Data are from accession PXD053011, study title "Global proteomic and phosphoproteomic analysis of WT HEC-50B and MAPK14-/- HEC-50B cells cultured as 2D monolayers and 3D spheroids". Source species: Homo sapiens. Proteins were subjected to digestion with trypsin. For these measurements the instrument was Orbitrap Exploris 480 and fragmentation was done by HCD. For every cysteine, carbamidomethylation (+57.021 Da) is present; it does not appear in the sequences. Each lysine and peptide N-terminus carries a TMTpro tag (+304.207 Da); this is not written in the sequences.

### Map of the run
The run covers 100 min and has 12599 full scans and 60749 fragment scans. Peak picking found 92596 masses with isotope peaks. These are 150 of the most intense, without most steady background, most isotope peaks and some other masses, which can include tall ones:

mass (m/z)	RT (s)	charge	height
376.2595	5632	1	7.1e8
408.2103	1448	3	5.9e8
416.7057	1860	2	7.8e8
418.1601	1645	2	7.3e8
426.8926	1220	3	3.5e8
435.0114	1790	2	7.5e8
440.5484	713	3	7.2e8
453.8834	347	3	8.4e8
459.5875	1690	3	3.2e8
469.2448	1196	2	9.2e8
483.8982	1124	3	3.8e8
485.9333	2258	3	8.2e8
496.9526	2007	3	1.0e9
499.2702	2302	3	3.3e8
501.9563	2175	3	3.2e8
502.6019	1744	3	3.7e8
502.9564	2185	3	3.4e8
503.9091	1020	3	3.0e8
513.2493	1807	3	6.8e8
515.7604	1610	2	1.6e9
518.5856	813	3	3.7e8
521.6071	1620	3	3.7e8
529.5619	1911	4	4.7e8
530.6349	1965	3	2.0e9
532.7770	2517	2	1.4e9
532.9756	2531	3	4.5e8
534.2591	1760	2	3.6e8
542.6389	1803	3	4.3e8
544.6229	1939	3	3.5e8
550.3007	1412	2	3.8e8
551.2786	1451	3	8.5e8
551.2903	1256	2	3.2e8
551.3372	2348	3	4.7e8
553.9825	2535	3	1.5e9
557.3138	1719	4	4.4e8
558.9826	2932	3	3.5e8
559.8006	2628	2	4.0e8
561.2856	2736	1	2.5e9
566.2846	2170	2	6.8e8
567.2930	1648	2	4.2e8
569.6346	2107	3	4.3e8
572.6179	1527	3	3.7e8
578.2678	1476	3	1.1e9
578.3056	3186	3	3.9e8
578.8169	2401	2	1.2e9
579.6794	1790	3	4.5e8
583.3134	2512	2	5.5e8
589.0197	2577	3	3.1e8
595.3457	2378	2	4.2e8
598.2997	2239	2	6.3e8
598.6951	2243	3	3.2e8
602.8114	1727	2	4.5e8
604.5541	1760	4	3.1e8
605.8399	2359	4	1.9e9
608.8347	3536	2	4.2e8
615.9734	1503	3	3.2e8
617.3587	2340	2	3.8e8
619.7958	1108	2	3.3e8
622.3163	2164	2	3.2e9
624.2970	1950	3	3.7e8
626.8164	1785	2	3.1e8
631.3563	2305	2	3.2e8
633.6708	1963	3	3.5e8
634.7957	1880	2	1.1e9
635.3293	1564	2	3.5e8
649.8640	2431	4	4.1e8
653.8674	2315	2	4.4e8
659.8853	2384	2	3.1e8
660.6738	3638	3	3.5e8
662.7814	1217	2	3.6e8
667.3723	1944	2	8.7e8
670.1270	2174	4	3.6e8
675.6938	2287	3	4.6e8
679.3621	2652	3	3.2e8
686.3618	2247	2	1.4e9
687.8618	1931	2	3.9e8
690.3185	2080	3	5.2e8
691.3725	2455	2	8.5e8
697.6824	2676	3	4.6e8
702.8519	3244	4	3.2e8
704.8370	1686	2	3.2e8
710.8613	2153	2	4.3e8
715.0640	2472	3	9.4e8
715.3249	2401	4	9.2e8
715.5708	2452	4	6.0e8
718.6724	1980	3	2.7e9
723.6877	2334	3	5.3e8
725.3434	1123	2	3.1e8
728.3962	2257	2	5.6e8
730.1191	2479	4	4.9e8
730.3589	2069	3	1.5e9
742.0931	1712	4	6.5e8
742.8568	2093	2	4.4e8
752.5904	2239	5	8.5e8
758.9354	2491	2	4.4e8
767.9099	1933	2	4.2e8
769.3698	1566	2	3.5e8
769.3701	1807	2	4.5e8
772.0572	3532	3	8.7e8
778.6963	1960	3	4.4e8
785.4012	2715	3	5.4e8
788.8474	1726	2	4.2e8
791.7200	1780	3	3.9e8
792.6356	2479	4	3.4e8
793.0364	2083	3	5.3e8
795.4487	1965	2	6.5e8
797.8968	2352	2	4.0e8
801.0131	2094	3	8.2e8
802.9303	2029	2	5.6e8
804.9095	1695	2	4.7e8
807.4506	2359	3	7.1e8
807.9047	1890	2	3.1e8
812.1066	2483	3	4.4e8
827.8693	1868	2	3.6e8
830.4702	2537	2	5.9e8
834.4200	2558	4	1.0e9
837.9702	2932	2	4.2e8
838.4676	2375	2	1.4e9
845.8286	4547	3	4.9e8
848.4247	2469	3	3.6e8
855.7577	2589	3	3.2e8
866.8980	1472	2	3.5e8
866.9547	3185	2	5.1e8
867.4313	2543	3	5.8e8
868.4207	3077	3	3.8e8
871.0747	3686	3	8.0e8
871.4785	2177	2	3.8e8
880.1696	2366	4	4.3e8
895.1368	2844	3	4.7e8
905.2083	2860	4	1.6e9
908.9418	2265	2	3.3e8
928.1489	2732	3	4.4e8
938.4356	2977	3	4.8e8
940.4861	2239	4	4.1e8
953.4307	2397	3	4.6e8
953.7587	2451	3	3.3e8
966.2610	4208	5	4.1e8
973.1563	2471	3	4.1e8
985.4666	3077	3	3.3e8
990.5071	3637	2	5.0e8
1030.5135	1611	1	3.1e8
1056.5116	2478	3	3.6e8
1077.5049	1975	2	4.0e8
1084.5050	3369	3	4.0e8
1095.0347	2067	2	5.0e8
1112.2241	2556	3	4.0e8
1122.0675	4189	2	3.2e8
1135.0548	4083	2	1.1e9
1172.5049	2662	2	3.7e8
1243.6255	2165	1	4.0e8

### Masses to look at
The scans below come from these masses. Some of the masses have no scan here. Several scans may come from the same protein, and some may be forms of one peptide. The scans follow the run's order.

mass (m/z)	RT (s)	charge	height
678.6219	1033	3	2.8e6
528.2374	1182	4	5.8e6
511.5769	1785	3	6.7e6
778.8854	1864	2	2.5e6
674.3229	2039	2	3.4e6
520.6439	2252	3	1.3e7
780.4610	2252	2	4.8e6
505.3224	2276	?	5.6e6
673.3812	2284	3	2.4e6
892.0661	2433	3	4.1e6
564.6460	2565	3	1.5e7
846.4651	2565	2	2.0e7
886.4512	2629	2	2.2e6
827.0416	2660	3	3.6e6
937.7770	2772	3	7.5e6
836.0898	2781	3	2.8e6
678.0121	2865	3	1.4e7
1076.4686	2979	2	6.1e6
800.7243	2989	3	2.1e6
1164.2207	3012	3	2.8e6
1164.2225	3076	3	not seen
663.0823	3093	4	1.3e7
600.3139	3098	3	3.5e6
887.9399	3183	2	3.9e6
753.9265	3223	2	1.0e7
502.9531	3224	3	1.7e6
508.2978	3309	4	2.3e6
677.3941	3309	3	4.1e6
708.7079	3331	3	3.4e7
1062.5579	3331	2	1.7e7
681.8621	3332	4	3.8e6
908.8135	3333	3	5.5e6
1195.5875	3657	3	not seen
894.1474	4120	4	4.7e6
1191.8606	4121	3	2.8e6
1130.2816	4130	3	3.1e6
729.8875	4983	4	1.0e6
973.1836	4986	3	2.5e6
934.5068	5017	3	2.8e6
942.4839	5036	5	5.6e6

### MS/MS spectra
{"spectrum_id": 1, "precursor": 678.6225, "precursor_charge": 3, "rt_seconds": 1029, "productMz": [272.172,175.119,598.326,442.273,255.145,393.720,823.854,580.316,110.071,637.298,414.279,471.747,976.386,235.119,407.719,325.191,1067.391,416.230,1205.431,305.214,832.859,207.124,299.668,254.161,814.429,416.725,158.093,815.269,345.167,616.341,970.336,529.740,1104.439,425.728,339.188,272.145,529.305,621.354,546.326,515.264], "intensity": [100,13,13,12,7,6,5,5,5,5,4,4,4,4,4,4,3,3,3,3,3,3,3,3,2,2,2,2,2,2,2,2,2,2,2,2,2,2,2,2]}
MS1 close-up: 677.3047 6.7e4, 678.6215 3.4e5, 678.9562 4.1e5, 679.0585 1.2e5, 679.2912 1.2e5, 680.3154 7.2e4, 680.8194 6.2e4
What each peak is: y2 = 272.172, y1 = 175.119, b3-H3PO4 = 598.326, b1 = 442.273, y2-NH3 = 255.145, imm H = 110.071, a1 = 414.279, y8 = 976.386, int(PH) = 235.119, tag ion = 305.214, b12-H3PO4 2+ = 832.859, int(PH-CO) = 207.124, b3-H3PO4 2+ = 299.668, y2-H2O = 254.161, b5-H3PO4 2+ = 416.725, y1-NH3 = 158.093, b6 2+ = 529.740, y9 = 1104.439, b2 = 529.305
ID: HSS(ph)PHQSEDEEDPR (98%)
Protein: Glycogen [starch] synthase, muscle (GYS1, P13807)

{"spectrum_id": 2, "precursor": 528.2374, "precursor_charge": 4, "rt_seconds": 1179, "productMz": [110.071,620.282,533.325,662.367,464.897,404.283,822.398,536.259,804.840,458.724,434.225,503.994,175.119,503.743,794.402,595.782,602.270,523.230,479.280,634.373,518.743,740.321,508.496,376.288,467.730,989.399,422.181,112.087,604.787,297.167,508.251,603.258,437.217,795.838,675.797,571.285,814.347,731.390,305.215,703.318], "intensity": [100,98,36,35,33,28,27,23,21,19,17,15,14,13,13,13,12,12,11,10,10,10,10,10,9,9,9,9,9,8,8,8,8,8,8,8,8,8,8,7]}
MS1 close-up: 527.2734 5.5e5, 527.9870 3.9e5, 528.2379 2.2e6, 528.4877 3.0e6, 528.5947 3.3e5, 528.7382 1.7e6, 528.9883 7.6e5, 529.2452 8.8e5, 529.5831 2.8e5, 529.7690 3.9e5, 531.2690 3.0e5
What each peak is: imm H = 110.071, y5 = 620.282, b2 = 533.325, b3 = 662.367, b1 = 404.283, b4 = 822.398, y13-H3PO4 2+ = 804.840, y8-H3PO4 2+ = 458.724, precursor-H3PO4 4+ M+1 = 503.994, y1 = 175.119, precursor-H3PO4 4+ = 503.743, a4 = 794.402, y10-H3PO4 2+ = 595.782, y5-H2O = 602.270, y4 = 523.230, a3 = 634.373, y12-H3PO4 2+ = 740.321, a1 = 376.288, y3 = 422.181, imm R-NH3 = 112.087, y5-NH3 = 603.258, b8 3+ = 437.217, y11-H3PO4 2+ = 675.797, tag ion = 305.215, y6-H3PO4 = 703.318
ID: VEECHHGRT(ph)PTCSR (99%)
Protein: Protein ITPRID2 (ITPRID2, P28290)

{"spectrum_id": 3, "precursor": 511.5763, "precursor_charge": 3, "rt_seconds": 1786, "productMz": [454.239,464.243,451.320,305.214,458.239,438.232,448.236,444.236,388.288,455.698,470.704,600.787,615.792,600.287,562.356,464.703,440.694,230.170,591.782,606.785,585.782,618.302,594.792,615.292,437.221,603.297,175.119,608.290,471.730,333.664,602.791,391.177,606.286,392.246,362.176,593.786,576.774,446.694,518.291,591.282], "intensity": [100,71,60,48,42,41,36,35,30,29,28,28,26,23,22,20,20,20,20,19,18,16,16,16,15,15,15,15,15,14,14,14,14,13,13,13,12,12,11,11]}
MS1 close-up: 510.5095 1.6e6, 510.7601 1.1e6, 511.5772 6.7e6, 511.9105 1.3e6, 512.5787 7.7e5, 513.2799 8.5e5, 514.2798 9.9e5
What each peak is: none made
ID: no confident match

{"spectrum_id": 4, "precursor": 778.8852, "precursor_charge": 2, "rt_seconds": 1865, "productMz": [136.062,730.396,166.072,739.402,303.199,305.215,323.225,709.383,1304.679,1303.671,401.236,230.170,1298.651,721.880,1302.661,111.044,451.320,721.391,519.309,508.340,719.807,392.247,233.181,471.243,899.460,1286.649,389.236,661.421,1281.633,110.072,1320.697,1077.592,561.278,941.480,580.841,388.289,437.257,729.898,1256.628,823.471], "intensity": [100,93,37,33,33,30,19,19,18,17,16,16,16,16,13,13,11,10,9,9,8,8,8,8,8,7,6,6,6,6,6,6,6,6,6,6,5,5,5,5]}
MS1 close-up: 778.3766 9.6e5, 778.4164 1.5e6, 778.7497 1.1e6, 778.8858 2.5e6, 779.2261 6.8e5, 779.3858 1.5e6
What each peak is: tag ion = 305.215, y1 = 451.320, y2 = 508.340, b1 = 392.247, precursor-H3PO4 2+ = 729.898
ID: SMNS(ph)TGSGK (45%); or SMNSTGS(ph)GK (25%); or SMNST(ph)GSGK (20%)
Too few site-determining ions to place the modification firmly.
Protein: Protein ITPRID2 (ITPRID2, P28290)

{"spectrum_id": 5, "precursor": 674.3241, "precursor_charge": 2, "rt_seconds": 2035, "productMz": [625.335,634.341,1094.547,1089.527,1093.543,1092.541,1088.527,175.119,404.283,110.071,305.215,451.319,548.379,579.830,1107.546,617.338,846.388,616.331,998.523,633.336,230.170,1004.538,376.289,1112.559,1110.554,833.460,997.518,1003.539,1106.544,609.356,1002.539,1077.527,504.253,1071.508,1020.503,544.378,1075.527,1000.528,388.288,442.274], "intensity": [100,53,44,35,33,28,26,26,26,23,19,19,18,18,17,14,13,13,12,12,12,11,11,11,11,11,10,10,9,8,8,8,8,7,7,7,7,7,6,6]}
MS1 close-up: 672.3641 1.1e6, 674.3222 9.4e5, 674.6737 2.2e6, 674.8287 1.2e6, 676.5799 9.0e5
What each peak is: precursor-H3PO4 2+ = 625.335, y1 = 175.119, b1 = 404.283, tag ion = 305.215, y5 = 617.338, y7-H3PO4 = 846.388, b3-H3PO4 = 633.336, a1 = 376.289, b5-H3PO4 = 833.460, y4 = 504.253
ID: VCS(ph)LSNQR (99%)
Protein: Protein ITPRID2 (ITPRID2, P28290)

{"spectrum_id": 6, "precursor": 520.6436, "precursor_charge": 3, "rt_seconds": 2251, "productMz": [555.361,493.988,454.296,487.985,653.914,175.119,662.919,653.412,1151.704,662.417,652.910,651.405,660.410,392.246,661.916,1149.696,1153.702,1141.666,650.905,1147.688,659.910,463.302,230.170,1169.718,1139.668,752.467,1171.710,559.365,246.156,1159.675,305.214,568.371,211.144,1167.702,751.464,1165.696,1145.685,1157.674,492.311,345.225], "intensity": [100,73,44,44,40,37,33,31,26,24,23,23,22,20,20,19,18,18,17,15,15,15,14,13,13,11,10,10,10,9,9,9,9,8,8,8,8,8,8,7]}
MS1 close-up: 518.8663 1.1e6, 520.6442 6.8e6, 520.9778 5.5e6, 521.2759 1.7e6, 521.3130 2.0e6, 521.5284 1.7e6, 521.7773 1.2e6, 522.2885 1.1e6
What each peak is: y5 = 555.361, b3-H3PO4 2+ = 454.296, precursor-H3PO4 3+ = 487.985, y1 = 175.119, b1 = 392.246, b5-H3PO4 2+ = 559.365, y2 = 246.156, tag ion = 305.214, y3 = 345.225
ID: SKT(ph)PLVAR (98%)
Protein: Protein ITPRID2 (ITPRID2, P28290)

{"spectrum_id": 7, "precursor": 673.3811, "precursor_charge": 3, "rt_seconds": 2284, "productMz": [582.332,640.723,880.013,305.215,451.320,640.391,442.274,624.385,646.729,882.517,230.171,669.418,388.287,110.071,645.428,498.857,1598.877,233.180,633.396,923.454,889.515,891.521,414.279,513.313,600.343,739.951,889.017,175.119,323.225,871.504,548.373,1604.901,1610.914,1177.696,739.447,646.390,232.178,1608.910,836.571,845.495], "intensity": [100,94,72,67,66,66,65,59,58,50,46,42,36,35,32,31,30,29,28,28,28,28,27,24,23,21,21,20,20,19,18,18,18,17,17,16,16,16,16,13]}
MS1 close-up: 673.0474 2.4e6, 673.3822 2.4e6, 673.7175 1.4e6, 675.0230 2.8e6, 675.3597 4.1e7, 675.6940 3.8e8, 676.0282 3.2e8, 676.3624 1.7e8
What each peak is: b3-H3PO4 = 582.332, precursor-H3PO4 3+ M+1 = 640.723, tag ion = 305.215, y1 = 451.320, precursor-H3PO4 3+ = 640.391, b1 = 442.274, y6 2+ = 669.418, imm H = 110.071, y3 2+ = 498.857, b6-H3PO4 = 923.454, a1 = 414.279, b2 = 513.313, y8-H3PO4 2+ M+1 = 739.951, y8-H3PO4 2+ = 739.447
ID: HAS(ph)PEDIKK selected as M+1 (99%)
Protein: DnaJ homolog subfamily B member 6 (DNAJB6, O75190)

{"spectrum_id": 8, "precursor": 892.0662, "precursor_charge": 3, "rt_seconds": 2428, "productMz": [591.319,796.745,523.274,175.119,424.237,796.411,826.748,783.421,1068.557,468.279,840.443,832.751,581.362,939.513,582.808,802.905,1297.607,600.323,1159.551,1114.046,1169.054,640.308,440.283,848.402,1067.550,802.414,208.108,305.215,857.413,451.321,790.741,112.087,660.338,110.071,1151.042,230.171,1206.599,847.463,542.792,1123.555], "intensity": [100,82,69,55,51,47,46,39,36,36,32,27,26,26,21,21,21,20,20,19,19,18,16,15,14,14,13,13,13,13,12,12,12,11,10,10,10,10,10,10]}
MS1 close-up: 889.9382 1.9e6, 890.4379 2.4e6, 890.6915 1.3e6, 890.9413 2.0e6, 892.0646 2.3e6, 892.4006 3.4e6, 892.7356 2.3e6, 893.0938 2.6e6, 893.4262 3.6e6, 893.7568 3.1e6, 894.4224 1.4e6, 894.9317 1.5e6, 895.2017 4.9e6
What each peak is: y11-H3PO4 2+ = 591.319, y4 = 523.274, y1 = 175.119, y7 2+ = 424.237, b4 = 783.421, b7 = 1068.557, b1 = 468.279, b5 = 840.443, b2 = 581.362, b6 = 939.513, b9-H3PO4 = 1297.607, y11 2+ = 640.308, a1 = 440.283, tag ion = 305.215, imm R-NH3 = 112.087, imm H = 110.071, y7 = 847.463, y10-H3PO4 2+ = 542.792
ID: YISDGVECS(ph)PPAS(ph)PARPNHR (99%)
Protein: MARVEL domain-containing protein 2 (MARVELD2, Q8N4S9)

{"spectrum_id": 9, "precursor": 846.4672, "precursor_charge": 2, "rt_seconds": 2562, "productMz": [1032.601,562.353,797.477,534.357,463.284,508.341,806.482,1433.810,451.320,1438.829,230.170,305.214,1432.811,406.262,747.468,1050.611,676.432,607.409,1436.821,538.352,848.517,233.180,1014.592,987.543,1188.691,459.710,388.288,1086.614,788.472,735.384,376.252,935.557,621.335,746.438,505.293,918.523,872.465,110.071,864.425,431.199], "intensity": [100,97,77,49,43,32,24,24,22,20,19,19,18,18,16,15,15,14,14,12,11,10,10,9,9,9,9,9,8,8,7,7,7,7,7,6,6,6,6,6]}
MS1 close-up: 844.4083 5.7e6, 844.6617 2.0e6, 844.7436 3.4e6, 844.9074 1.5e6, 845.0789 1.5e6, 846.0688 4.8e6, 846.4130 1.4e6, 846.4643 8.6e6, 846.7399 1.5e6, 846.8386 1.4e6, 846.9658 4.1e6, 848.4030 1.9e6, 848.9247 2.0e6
What each peak is: y8-H3PO4 = 1032.601, b3 = 562.353, precursor-H3PO4 2+ = 797.477, a3 = 534.357, b2 = 463.284, y2 = 508.341, y1 = 451.320, tag ion = 305.214, b1 = 406.262, y5-H3PO4 = 747.468, y4-H3PO4 = 676.432, y3 = 607.409, y6-H3PO4 = 848.517, b8-H3PO4 = 987.543, y10-H3PO4 = 1188.691, b9-H3PO4 = 1086.614, y7-H3PO4 = 935.557, b5 = 746.438, b7 = 918.523
ID: TGVPSTAS(ph)VGK (99%)
Protein: Protein ITPRID2 (ITPRID2, P28290)

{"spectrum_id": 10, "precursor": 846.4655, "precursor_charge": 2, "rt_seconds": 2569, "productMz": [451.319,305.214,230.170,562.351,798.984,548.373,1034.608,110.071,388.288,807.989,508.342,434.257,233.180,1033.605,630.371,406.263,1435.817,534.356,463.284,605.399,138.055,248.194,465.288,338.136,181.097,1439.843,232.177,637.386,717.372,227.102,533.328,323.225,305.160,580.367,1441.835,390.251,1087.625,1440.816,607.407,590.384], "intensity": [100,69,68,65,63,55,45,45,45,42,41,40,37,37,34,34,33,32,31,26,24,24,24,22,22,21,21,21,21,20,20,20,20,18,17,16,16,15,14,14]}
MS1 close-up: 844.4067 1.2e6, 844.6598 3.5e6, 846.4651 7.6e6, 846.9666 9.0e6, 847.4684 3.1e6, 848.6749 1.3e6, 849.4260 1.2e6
What each peak is: y1 = 451.319, tag ion = 305.214, b3 = 562.351, y2 = 508.342, b1 = 406.263, a3 = 534.356, b2 = 463.284, y3 = 607.407, y3-NH3 = 590.384
ID: TGVPS(ph)TASVGK (45%); or TGVPSTAS(ph)VGK (30%); or TGVPST(ph)ASVGK (25%)
Too few site-determining ions to place the modification firmly.
Protein: Protein ITPRID2 (ITPRID2, P28290)

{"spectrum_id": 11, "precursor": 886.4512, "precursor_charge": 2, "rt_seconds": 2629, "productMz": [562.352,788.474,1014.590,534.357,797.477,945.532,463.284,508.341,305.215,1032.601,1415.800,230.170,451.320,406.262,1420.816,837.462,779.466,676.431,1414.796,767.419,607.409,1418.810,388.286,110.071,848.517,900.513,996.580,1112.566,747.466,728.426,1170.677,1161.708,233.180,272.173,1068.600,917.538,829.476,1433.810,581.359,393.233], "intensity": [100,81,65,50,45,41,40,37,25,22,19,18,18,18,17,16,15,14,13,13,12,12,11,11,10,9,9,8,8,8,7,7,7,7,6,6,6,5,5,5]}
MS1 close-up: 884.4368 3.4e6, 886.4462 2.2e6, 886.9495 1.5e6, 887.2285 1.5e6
Compared with scan 9, this peptide measures about 79.97 Da heavier. Recurring here: scan 9's b1, b2, b3, y1, y2 and y3.
What each peak is: b3 = 562.352, a3 = 534.357, b2 = 463.284, y2 = 508.341, tag ion = 305.215, y1 = 451.320, b1 = 406.262, precursor-H3PO4 2+ = 837.462, y4-H3PO4 = 676.431, y3 = 607.409, y6-H3PO4 = 848.517, b7-H3PO4 = 900.513, y8-H3PO4 = 1112.566, y5-H3PO4 = 747.466, b5-H3PO4 = 728.426, b6-H3PO4 = 829.476
ID: TGVPS(ph)TAS(ph)VGK (98%)
Protein: Protein ITPRID2 (ITPRID2, P28290)

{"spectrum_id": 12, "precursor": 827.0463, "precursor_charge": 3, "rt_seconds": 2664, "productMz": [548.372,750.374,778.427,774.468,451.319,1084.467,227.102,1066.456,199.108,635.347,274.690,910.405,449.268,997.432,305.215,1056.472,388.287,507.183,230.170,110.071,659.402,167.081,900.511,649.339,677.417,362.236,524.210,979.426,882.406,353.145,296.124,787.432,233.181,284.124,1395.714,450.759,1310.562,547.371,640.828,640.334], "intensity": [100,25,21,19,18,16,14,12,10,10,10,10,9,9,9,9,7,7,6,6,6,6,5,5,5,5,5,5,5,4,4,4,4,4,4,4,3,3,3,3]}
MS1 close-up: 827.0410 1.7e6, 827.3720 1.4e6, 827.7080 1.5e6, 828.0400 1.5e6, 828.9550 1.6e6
What each peak is: y2 = 548.372, b4 = 750.374, y4 = 774.468, y1 = 451.319, b7 = 1084.467, int(PE) = 227.102, b7-H2O = 1066.456, int(PE-CO) = 199.108, b3 = 635.347, y2 2+ = 274.690, b5 = 910.405, b2 = 449.268, b6 = 997.432, tag ion = 305.215, a7 = 1056.472, y3-H2O = 659.402, y6-H3PO4 = 900.511, y10-H3PO4 2+ = 649.339, y3 = 677.417, b1 = 362.236, b6-H2O = 979.426, a5 = 882.406, int(PEG) = 284.124, y6-H3PO4 2+ = 450.759, b9 = 1310.562
ID: GSWDCSSPEGNGS(ph)PEPK (90%)
Protein: Transcription factor SOX-13 (SOX13, Q9UN79)

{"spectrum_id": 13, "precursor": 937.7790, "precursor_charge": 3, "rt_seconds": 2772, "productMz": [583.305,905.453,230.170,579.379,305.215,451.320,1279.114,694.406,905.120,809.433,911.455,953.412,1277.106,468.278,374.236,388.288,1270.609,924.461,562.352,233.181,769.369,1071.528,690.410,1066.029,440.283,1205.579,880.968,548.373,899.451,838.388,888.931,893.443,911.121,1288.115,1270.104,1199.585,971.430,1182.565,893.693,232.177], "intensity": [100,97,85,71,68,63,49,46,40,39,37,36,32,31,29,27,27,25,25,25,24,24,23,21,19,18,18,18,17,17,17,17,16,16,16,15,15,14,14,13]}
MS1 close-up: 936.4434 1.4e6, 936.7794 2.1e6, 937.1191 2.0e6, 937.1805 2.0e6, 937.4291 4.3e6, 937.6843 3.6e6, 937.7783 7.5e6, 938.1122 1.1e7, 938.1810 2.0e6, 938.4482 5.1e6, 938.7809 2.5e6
What each peak is: b2 = 583.305, precursor-H3PO4 3+ M+1 = 905.453, y2 = 579.379, tag ion = 305.215, y1 = 451.320, y3 = 694.406, precursor-H3PO4 3+ = 905.120, y4 = 809.433, b6-H3PO4 = 953.412, b1 = 468.278, y5 = 924.461, y2-NH3 = 562.352, b4 = 769.369, y6 = 1071.528, int(KEQ) = 690.410, y13-H3PO4 2+ = 1066.029, a1 = 440.283, y9 2+ = 880.968, b5-H3PO4 = 838.388, y7 = 1199.585, y7-NH3 = 1182.565
ID: YDGES(ph)DKEQFDDDQK (99%)
Protein: Calmodulin-regulated spectrin-associated protein 2 (CAMSAP2, Q08AD1)

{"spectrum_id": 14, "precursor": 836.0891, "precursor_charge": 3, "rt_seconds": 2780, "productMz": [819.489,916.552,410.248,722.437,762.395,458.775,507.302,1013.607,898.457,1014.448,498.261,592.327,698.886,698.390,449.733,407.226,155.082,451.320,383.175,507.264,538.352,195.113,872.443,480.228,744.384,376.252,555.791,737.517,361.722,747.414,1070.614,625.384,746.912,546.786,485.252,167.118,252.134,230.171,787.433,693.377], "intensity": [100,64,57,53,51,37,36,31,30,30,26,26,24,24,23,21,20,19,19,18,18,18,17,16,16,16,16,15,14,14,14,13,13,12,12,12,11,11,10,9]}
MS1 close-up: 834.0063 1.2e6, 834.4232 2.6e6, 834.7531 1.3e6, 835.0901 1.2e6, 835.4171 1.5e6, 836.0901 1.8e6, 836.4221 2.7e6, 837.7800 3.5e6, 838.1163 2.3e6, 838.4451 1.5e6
What each peak is: y5 = 819.489, y5 2+ = 410.248, y4 = 722.437, b5-H3PO4 = 762.395, y6 2+ = 458.775, y7 2+ = 507.302, b7 = 1014.448, b3 = 592.327, y11 2+ M+1 = 698.886, y11 2+ = 698.390, int(PG) = 155.082, y1 = 451.320, int(PPMG) = 383.175, y2 = 538.352, int(PP) = 195.113, int(PPPMG) = 480.228, b1 = 376.252, y4 2+ = 361.722, y12 2+ M+1 = 747.414, y8 = 1070.614, y3 = 625.384, y12 2+ = 746.912, int(PP-CO) = 167.118, int(PGP) = 252.134, b4 = 693.377
ID: ASETS(ph)PGPPPMGPPPPSSK (99%)
Protein: Steroid receptor RNA activator 1 (SRA1, Q9HD15)

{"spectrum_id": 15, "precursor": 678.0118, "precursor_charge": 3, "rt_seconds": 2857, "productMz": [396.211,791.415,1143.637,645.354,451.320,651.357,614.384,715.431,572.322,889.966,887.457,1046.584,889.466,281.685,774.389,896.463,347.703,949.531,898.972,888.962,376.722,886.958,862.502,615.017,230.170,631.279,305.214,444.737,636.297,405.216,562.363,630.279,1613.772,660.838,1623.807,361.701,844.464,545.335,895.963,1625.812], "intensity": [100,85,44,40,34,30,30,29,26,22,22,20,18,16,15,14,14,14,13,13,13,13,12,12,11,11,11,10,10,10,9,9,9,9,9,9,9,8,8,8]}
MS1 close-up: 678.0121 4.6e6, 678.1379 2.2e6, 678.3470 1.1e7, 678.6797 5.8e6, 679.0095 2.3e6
What each peak is: b4-H3PO4 2+ = 396.211, b4-H3PO4 = 791.415, y7 = 1143.637, precursor-H3PO4 3+ = 645.354, y1 = 451.320, y2 = 614.384, y3 = 715.431, y7 2+ = 572.322, y6 = 1046.584, b2 2+ = 281.685, y5 = 949.531, y4 = 862.502, tag ion = 305.214, b5-H3PO4 2+ = 444.737, b2 = 562.363, b9-H3PO4 2+ = 660.838, b3 2+ = 361.701, b2-NH3 = 545.335
ID: TRCS(ph)PPSFTYK (99%)
Protein: Protein ITPRID2 (ITPRID2, P28290)

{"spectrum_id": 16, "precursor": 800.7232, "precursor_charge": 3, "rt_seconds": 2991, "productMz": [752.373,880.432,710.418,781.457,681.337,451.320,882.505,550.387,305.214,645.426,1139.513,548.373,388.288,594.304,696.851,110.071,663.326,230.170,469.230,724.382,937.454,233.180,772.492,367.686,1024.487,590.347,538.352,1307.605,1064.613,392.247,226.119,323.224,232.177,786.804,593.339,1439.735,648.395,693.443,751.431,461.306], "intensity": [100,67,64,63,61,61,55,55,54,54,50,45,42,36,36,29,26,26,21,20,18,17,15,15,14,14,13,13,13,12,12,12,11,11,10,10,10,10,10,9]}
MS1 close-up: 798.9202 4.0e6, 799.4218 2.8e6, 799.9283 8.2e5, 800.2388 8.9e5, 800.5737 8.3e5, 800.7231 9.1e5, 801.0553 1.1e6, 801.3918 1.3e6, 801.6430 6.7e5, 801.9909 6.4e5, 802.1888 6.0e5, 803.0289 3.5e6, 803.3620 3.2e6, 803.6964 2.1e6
What each peak is: b5 = 752.373, b6 = 880.432, y3 = 710.418, y4 = 781.457, b4 = 681.337, y5 = 882.505, y2 = 550.387, tag ion = 305.214, b9 = 1139.513, b3 = 594.304, b4-H2O = 663.326, a5 = 724.382, b7 = 937.454, b8 = 1024.487, b11-H3PO4 = 1307.605, y7-H3PO4 = 1064.613, b1 = 392.247, int(CK) = 593.339
ID: SSDSAQGSDVS(ph)LTACKV (98%)
Protein: HLA class I histocompatibility antigen, A alpha chain (HLA-A, P04439)

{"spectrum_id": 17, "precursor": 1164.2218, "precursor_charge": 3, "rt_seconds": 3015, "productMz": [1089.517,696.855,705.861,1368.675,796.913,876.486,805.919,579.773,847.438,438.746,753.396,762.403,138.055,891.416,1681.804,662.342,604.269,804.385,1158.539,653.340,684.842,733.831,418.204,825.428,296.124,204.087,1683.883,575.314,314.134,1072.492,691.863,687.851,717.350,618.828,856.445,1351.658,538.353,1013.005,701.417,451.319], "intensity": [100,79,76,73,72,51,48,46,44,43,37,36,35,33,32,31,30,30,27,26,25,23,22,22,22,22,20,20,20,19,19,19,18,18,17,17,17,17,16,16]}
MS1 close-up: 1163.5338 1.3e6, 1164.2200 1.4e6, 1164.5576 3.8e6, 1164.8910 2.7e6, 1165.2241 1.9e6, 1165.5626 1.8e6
What each peak is: y10 = 1089.517, b11-H2O 2+ = 696.855, b11 2+ = 705.861, y13-H3PO4 = 1368.675, b13-H2O 2+ = 796.913, b5 = 876.486, b13 2+ = 805.919, y11-H3PO4 2+ = 579.773, b14-H2O 2+ = 847.438, b5 2+ = 438.746, b12-H2O 2+ = 753.396, b12 2+ = 762.403, y8 = 891.416, y16-H3PO4 = 1681.804, b10 2+ = 662.342, y5 = 604.269, y7 = 804.385, precursor-NH3 3+ = 1158.539, b10-H2O 2+ = 653.340, y13-H3PO4 2+ = 684.842, y13 2+ = 733.831, y3 = 418.204, int(PSE-H2O) = 296.124, b8 2+ = 575.314, int(PSE) = 314.134, y10-NH3 = 1072.492, y6 = 717.350, b9 2+ = 618.828, b14 2+ = 856.445, b17 2+ = 1013.005
ID: RNSVDTATSSSLSTPSEPLS(ph)PTSSLGEERN (99%)
Protein: Glycogen [starch] synthase, muscle (GYS1, P13807)

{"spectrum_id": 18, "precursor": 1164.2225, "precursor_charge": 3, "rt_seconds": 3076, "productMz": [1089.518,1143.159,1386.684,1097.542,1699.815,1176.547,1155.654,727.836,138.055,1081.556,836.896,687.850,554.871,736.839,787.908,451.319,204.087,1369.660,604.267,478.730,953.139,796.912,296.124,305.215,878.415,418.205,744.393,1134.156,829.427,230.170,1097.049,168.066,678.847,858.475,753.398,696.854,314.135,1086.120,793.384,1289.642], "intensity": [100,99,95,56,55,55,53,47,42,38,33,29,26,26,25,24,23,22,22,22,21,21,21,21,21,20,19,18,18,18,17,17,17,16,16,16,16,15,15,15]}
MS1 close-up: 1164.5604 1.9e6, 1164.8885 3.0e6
Same precursor as scan 17. A modification may sit on another residue here, which would move the fragments between the two sites. Shared peaks include that scan's y3, y5 and y10.
What each peak is: y10 = 1089.518, y13 = 1386.684, y16 = 1699.815, y11 = 1176.547, b13-H2O 2+ = 836.896, b11-H2O 2+ = 736.839, y13-NH3 = 1369.660, y5 = 604.267, b5 2+ = 478.730, b13-H3PO4 2+ = 796.912, int(PSE-H2O) = 296.124, tag ion = 305.215, y3 = 418.205, b5-H3PO4 = 858.475, b12-H3PO4 2+ = 753.398, b11-H3PO4 2+ = 696.854, int(PSE) = 314.135, b12-H2O 2+ = 793.384, y12 = 1289.642
ID: RNS(ph)VDTATSSSLSTPSEPLSPTSSLGEERN (85%)
Protein: Glycogen [starch] synthase, muscle (GYS1, P13807)

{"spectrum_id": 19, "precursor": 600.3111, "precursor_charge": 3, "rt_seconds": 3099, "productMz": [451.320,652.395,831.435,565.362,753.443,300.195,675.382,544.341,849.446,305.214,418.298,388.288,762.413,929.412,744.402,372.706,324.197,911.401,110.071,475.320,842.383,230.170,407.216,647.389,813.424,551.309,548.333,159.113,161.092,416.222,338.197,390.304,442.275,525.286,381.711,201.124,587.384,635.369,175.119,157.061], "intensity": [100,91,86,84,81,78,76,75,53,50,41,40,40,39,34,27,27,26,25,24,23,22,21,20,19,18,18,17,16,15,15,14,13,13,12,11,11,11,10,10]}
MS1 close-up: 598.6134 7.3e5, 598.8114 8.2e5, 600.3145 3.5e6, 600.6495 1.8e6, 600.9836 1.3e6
What each peak is: y1 = 451.320, y3 = 652.395, y2 = 565.362, y4 = 753.443, b4-H3PO4 = 675.382, b3-H3PO4 = 544.341, b6-H3PO4 = 849.446, tag ion = 305.214, b1 = 418.298, b5-H3PO4 = 762.413, b6-H2O = 929.412, b2 = 475.320, b5-H2O = 842.383, y2-NH3 = 548.333, a1 = 390.304, int(VT) = 201.124, y3-NH3 = 635.369
ID: IGS(ph)MSSVTSNK (99%)
Protein: Protein ITPRID2 (ITPRID2, P28290)

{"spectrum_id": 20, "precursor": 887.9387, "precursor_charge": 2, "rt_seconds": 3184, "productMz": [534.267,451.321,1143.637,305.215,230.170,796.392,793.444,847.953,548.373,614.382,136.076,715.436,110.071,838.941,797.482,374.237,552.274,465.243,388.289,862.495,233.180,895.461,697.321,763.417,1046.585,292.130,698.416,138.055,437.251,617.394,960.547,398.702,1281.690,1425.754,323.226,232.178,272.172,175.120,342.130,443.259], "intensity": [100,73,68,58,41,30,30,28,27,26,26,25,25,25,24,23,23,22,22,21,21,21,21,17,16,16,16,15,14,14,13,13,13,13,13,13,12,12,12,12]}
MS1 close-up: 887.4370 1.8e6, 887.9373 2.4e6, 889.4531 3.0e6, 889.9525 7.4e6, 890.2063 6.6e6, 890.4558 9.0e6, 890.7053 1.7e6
Compared with scan 15, this peptide measures about 257.15 Da lighter. Shared peaks include scan 15's y1, y2, y3, y4, y6 and y7.
What each peak is: b2-H3PO4 = 534.267, y1 = 451.321, y7 = 1143.637, tag ion = 305.215, y2 = 614.382, imm Y = 136.076, y3 = 715.436, precursor-H3PO4 2+ = 838.941, b1 = 465.243, y4 = 862.495, y6 = 1046.585, a1 = 437.251
ID: CS(ph)PPSFTYK (99%)
Protein: Protein ITPRID2 (ITPRID2, P28290)

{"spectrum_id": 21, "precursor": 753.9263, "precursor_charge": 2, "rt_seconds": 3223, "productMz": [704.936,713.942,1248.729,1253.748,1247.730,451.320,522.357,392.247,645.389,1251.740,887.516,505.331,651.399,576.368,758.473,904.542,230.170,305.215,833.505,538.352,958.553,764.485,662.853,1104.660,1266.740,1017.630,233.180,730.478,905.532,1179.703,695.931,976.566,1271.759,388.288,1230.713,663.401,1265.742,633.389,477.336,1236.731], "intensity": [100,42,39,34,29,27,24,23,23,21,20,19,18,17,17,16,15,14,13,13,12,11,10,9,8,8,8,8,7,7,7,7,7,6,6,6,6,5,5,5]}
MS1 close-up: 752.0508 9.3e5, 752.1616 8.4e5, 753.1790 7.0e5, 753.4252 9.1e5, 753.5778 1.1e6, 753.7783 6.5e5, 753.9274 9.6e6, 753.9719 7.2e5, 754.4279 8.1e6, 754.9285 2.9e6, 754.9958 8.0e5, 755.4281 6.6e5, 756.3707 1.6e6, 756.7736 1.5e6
What each peak is: precursor-H3PO4 2+ = 704.936, y1 = 451.320, y2 = 522.357, b1 = 392.247, b4-H3PO4 = 645.389, b6-H3PO4 = 887.516, b2 = 505.331, y3 = 651.399, b3 = 576.368, b5-H3PO4 = 758.473, y6-H3PO4 = 904.542, tag ion = 305.215, y5-H3PO4 = 833.505, b7-H3PO4 = 958.553, y4 = 764.485, y7-H3PO4 = 1017.630, y3-H2O = 633.389, a2 = 477.336
ID: SLAS(ph)IEAK (99%)
Protein: Protein ITPRID2 (ITPRID2, P28290)

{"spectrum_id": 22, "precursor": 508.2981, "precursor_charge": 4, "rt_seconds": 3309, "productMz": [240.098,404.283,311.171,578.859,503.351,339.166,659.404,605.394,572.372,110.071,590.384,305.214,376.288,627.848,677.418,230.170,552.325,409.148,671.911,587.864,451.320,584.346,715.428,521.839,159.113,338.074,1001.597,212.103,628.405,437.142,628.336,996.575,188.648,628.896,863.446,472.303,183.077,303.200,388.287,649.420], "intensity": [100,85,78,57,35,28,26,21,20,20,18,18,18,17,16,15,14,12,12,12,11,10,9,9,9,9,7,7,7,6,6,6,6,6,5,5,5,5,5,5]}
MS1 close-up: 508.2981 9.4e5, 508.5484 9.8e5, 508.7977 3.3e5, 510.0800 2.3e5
What each peak is: b1 = 404.283, y8-H3PO4 2+ = 578.859, b2 = 503.351, b4-H2O = 659.404, y3 = 605.394, b3-H2O = 572.372, b3 = 590.384, tag ion = 305.214, a1 = 376.288, y8 2+ = 627.848, b4 = 677.418, y10-H3PO4 2+ = 671.911, y1 = 451.320, y11-H3PO4 2+ = 715.428, y7-H3PO4 2+ = 521.839, y6-H3PO4 2+ = 472.303, y3 2+ = 303.200, a4 = 649.420
ID: VVSSVNVRLS(ph)PGK (99%)
Protein: Protein ITPRID2 (ITPRID2, P28290)

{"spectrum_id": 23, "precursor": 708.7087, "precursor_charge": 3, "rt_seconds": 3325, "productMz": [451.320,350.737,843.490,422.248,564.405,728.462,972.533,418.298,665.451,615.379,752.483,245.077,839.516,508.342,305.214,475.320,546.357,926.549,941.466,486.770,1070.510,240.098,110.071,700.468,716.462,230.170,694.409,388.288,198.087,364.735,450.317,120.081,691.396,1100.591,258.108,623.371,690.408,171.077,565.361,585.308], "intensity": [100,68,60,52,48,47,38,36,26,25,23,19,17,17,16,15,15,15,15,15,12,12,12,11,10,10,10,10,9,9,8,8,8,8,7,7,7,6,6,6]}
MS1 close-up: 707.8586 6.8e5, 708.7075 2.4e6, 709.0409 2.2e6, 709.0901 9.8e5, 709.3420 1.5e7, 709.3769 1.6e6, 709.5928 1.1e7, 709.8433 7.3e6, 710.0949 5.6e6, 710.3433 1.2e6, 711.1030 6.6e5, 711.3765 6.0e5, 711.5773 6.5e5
What each peak is: y1 = 451.320, b6-H3PO4 = 843.490, y2 = 564.405, b5-H3PO4 = 728.462, b7-H3PO4 = 972.533, b1 = 418.298, y3 = 665.451, b4-H3PO4 = 615.379, y4 = 752.483, int(DE) = 245.077, y5 = 839.516, tag ion = 305.214, b2 = 475.320, b3 = 546.357, y6 = 926.549, b6 = 941.466, b7 = 1070.510, int(EQ-H2O) = 240.098, b8-H3PO4 = 1100.591, int(EQ) = 258.108
ID: LGAS(ph)LDEQSSSTLK (99%)
Protein: Protein ITPRID2 (ITPRID2, P28290)

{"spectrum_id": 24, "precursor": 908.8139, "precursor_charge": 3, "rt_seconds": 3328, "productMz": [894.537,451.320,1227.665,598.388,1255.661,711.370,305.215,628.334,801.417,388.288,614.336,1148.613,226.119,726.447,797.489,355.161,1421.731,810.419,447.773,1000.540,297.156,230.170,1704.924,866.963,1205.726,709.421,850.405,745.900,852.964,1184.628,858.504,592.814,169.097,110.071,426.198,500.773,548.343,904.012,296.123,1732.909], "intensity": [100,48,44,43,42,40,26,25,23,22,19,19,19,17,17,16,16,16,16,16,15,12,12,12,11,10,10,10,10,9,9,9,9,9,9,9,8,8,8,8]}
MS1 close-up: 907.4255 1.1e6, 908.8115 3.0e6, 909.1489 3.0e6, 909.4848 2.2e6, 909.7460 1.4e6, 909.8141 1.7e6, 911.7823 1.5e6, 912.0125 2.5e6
What each peak is: y5 = 894.537, y1 = 451.320, a9 = 1227.665, y2 = 598.388, b9 = 1255.661, b11-H3PO4 2+ = 711.370, tag ion = 305.215, b9 2+ = 628.334, y3 = 726.447, y4 = 797.489, b11-H3PO4 = 1421.731, b13-H3PO4 2+ = 810.419, y5 2+ = 447.773, b6 = 1000.540, int(PAQ) = 297.156, b14-H3PO4 2+ = 866.963, y8 = 1205.726, y3-NH3 = 709.421, b13-H2O 2+ = 850.405, b8 = 1184.628, b8 2+ = 592.814, int(AP) = 169.097, b6 2+ = 500.773, b2 = 548.343, b14-H3PO4 = 1732.909
ID: SRPPEEPSAPS(ph)PTLPAQFK (99%)
Protein: Negative elongation factor A (NELFA, Q9H3P2)

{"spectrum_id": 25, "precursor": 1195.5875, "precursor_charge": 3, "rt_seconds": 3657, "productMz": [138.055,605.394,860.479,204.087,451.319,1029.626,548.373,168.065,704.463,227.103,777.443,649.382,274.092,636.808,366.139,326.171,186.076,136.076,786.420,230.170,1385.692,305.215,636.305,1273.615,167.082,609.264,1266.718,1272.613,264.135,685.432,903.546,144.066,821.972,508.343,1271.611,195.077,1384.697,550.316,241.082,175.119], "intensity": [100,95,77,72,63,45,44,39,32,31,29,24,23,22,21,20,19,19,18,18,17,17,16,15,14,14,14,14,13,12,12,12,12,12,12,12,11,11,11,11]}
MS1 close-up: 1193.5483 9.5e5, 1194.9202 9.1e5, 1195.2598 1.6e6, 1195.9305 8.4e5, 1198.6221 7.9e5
What each peak is: y3 = 605.394, b6-H3PO4 = 860.479, y1 = 451.319, y7 = 1029.626, y2 = 548.373, y4 = 704.463, b5 = 777.443, b4 = 649.382, int(PDL) = 326.171, tag ion = 305.215, b3 = 550.316
ID: TGSVQT(ph)PPDLESSEEVDAAEGAPEVVGPK selected as M+1 (85%)
Protein: Protein ITPRID2 (ITPRID2, P28290)

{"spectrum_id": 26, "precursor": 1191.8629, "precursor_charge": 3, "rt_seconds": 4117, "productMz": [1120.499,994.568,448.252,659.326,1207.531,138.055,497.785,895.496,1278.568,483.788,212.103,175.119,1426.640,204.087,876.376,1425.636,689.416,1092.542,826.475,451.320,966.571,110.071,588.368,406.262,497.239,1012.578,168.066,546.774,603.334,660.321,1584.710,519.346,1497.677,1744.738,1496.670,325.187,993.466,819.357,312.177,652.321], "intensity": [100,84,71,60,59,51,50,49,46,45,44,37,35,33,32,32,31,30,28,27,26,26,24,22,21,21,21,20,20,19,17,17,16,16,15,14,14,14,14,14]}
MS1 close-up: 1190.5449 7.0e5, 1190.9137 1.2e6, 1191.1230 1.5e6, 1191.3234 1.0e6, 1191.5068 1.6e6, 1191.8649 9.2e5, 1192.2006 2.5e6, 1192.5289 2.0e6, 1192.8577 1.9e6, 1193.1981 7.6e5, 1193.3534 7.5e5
What each peak is: y9 = 1120.499, y5 = 659.326, y10 = 1207.531, y11 = 1278.568, int(PN) = 212.103, y1 = 175.119, y12 M+1 = 1426.640, y7 = 876.376, y12 = 1425.636, b4-H3PO4 = 689.416, b7-H3PO4 = 1092.542, b5-H3PO4 = 826.475, imm H = 110.071, b3-H3PO4 = 588.368, b1 = 406.262, b6-H3PO4 2+ = 497.239, b7-H3PO4 2+ = 546.774, b11-NH3 = 1584.710, b2 = 519.346, b10-NH3 = 1497.677, y13 = 1496.670, int(PNI) = 325.187, b6-H3PO4 = 993.466, y6 = 819.357, y2 = 312.177, b9-H3PO4 2+ = 652.321
ID: TLS(ph)THS(ph)VPNISGATCSAFASPFGCPYSHR (85%); or TLST(ph)HS(ph)VPNISGATCSAFASPFGCPYSHR (10%)
Too few site-determining ions to place the modification firmly.
Protein: Protein ITPRID2 (ITPRID2, P28290)

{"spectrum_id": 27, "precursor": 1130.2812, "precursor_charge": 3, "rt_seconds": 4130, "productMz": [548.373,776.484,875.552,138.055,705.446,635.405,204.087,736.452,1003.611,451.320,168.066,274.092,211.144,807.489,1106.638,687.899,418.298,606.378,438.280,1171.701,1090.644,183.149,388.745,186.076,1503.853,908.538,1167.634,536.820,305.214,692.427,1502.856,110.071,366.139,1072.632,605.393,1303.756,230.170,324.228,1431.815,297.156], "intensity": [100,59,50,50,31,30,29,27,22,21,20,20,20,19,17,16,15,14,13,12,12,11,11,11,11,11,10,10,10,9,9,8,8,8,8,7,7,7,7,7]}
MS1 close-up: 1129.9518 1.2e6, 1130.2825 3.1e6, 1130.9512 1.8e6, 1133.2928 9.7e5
What each peak is: y2 = 548.373, b5 = 776.484, b6 = 875.552, b4 = 705.446, y3 = 635.405, y4 = 736.452, b7 = 1003.611, y1 = 451.320, int(PL) = 211.144, y5 = 807.489, y8 = 1106.638, b1 = 418.298, b3 = 606.378, b9-H2O = 1171.701, b8 = 1090.644, int(PL-CO) = 183.149, b13 M+1 = 1503.853, y6 = 908.538, tag ion = 305.214, b13 = 1502.856, b8-H2O = 1072.632, b10 = 1303.756, int(PLI) = 324.228, b12 = 1431.815, int(AGAP) = 297.156
ID: ISTVAVQSVNAGAPLITSTS(ph)PTTATSPK selected as M+1 (65%); or ISTVAVQSVNAGAPLITS(ph)TSPTTATSPK selected as M+1 (15%); or ISTVAVQSVNAGAPLIT(ph)STSPTTATSPK selected as M+1 (10%); or ISTVAVQSVNAGAPLITST(ph)SPTTATSPK selected as M+1 (10%)
Too few site-determining ions to place the modification firmly.
Protein: ETS-related transcription factor Elf-2 (ELF2, Q15723)

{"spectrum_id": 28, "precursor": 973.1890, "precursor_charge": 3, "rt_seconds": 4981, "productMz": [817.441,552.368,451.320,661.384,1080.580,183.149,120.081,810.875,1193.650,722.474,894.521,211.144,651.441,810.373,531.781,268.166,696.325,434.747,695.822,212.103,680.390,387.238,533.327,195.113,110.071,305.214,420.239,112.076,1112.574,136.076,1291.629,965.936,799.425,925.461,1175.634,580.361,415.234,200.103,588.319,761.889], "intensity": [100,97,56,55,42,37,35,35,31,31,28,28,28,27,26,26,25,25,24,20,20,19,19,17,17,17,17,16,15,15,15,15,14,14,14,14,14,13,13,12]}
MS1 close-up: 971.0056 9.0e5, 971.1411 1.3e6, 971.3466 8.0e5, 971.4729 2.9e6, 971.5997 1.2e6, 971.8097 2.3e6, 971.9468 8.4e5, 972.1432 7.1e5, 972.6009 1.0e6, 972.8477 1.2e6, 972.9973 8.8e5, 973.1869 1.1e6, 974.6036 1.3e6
What each peak is: b5-H3PO4 = 817.441, y2 = 552.368, y1 = 451.320, b3 = 661.384, y8 = 1080.580, int(LP-CO) = 183.149, imm F = 120.081, y4 = 722.474, y6 = 894.521, int(LP) = 211.144, y3 = 651.441, int(PLG) = 268.166, b2 = 533.327, int(PP) = 195.113, tag ion = 305.214, b1 = 420.239, b9-H2O = 1291.629, int(PLGF) = 415.234
ID: DLQSS(ph)PPSLPLGFLGEGDAVTK selected as M+1 (75%); or DLQS(ph)SPPSLPLGFLGEGDAVTK selected as M+1 (15%)
Too few site-determining ions to place the modification firmly.
Protein: Transcription factor SOX-13 (SOX13, Q9UN79)

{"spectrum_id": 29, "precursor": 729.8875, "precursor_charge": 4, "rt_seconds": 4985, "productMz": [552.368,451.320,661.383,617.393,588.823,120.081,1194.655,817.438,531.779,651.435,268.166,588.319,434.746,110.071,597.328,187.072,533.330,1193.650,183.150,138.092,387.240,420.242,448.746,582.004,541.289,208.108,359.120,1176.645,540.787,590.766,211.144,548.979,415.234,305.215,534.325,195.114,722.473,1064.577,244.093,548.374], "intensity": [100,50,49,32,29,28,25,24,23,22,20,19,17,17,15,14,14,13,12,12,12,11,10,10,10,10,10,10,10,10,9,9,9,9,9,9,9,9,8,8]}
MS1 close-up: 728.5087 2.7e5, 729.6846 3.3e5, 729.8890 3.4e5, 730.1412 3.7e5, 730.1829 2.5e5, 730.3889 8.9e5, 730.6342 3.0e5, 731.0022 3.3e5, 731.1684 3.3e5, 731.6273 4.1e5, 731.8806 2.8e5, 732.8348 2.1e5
What each peak is: y2 = 552.368, y1 = 451.320, b3 = 661.383, y9-NH3 2+ = 588.823, imm F = 120.081, b5-H3PO4 = 817.438, y3 = 651.435, int(PLG) = 268.166, int(GE) = 187.072, b2 = 533.330, int(LP-CO) = 183.150, b1 = 420.242, int(GEGD) = 359.120, y9-NH3 = 1176.645, int(LP) = 211.144, int(PLGF) = 415.234, tag ion = 305.215, int(PP) = 195.114, y4 = 722.473, int(GEG) = 244.093
ID: DLQSS(ph)PPSLPLGFLGEGDAVTK (70%); or DLQS(ph)SPPSLPLGFLGEGDAVTK (15%)
Too few site-determining ions to place the modification firmly.
Protein: Transcription factor SOX-13 (SOX13, Q9UN79)

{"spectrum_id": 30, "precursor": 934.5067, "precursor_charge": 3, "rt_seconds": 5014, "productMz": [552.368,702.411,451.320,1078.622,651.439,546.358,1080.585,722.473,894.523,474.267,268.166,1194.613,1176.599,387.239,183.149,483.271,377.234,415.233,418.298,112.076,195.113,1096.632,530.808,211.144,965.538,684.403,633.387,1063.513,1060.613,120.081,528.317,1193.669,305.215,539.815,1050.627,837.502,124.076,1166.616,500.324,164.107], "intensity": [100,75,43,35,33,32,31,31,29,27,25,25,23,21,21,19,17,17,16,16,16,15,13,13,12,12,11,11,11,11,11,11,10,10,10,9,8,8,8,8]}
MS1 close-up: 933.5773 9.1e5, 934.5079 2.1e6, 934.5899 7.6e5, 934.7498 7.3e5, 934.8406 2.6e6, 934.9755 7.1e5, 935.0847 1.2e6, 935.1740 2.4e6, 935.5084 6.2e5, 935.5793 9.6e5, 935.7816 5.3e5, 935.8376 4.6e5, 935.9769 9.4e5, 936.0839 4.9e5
What each peak is: y2 = 552.368, b4-H3PO4 = 702.411, y1 = 451.320, y3 = 651.439, b2 = 546.358, y8 = 1080.585, y4 = 722.473, y6 = 894.523, int(PLG) = 268.166, b8 = 1194.613, b8-H2O = 1176.599, int(LP-CO) = 183.149, int(PLGF) = 415.233, b1 = 418.298, int(PP) = 195.113, b8-H3PO4 = 1096.632, int(LP) = 211.144, b3 = 633.387, b7-H2O = 1063.513, imm F = 120.081, int(PLGFL) = 528.317, y9 = 1193.669, tag ion = 305.215, y5 = 837.502, a8 = 1166.616
ID: LQSS(ph)PPSLPLGFLGEGDAVTK (98%)
Protein: Transcription factor SOX-13 (SOX13, Q9UN79)

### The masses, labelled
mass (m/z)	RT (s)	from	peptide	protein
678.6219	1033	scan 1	HSS(ph)PHQSEDEEDPR	GYS1
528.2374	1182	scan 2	VEECHHGRT(ph)PTCSR	ITPRID2
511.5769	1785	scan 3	unknown	-
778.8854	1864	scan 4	SMNS(ph)TGSGK (site uncertain)	ITPRID2
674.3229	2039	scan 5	VCS(ph)LSNQR	ITPRID2
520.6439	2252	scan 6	SKT(ph)PLVAR	ITPRID2
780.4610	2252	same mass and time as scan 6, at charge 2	SKT(ph)PLVAR	ITPRID2
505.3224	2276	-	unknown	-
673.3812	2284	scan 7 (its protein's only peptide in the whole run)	HAS(ph)PEDIKK selected as M+1	DNAJB6 (rests on one peptide)
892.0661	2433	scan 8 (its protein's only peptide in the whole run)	YISDGVECS(ph)PPAS(ph)PARPNHR	MARVELD2 (rests on one peptide)
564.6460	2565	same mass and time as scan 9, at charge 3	TGVPSTAS(ph)VGK	ITPRID2
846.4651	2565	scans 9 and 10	TGVPSTAS(ph)VGK	ITPRID2
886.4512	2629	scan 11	TGVPS(ph)TAS(ph)VGK	ITPRID2
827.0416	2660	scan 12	GSWDCSSPEGNGS(ph)PEPK	SOX13
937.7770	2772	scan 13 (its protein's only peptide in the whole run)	YDGES(ph)DKEQFDDDQK	CAMSAP2 (rests on one peptide)
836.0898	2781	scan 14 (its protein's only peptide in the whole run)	ASETS(ph)PGPPPMGPPPPSSK	SRA1 (rests on one peptide)
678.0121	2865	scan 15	TRCS(ph)PPSFTYK	ITPRID2
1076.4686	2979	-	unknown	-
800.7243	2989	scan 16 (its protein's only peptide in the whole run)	SSDSAQGSDVS(ph)LTACKV	HLA-A (rests on one peptide)
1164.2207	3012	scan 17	RNSVDTATSSSLSTPSEPLS(ph)PTSSLGEERN	GYS1
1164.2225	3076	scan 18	RNS(ph)VDTATSSSLSTPSEPLSPTSSLGEERN	GYS1
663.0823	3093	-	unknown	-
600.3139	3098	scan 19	IGS(ph)MSSVTSNK	ITPRID2
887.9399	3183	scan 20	CS(ph)PPSFTYK	ITPRID2
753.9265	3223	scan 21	SLAS(ph)IEAK	ITPRID2
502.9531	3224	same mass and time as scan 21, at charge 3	SLAS(ph)IEAK	ITPRID2
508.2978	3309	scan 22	VVSSVNVRLS(ph)PGK	ITPRID2
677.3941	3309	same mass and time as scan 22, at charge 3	VVSSVNVRLS(ph)PGK	ITPRID2
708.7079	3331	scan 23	LGAS(ph)LDEQSSSTLK	ITPRID2
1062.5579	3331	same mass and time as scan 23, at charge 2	LGAS(ph)LDEQSSSTLK	ITPRID2
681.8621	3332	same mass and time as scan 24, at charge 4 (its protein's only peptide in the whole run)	SRPPEEPSAPS(ph)PTLPAQFK	NELFA (rests on one peptide)
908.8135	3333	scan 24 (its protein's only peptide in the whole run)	SRPPEEPSAPS(ph)PTLPAQFK	NELFA (rests on one peptide)
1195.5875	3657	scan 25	TGSVQT(ph)PPDLESSEEVDAAEGAPEVVGPK selected as M+1	ITPRID2
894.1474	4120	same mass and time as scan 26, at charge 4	TLS(ph)THS(ph)VPNISGATCSAFASPFGCPYSHR (site uncertain)	ITPRID2
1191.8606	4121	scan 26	TLS(ph)THS(ph)VPNISGATCSAFASPFGCPYSHR (site uncertain)	ITPRID2
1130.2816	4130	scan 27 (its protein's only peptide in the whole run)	ISTVAVQSVNAGAPLITSTS(ph)PTTATSPK selected as M+1 (site uncertain)	ELF2 (rests on one peptide)
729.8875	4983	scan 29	DLQSS(ph)PPSLPLGFLGEGDAVTK (site uncertain)	SOX13
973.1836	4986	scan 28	DLQSS(ph)PPSLPLGFLGEGDAVTK selected as M+1 (site uncertain)	SOX13
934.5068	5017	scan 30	LQSS(ph)PPSLPLGFLGEGDAVTK	SOX13
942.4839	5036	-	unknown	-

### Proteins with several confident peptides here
- Scans 1, 17 and 18: 2 peptides of Glycogen [starch] synthase, muscle (GYS1, P13807). These scans cover residues 651-664 and 708-737 of its 737 residues.
- Scans 2, 4, 5, 6, 9, 10, 11, 15, 19, 20, 21, 22, 23, 25 and 26: 13 peptides of Protein ITPRID2 (ITPRID2, P28290). These scans cover residues 89-102, 153-161, 268-278, 665-672, 702-709, 750-762, 764-774, 820-833, 864-892, 1127-1145 and 1163-1191 of its 1259 residues.
- Scans 12, 28, 29 and 30: 3 peptides of Transcription factor SOX-13 (SOX13, Q9UN79). These scans cover residues 71-87 and 331-352 of its 622 residues.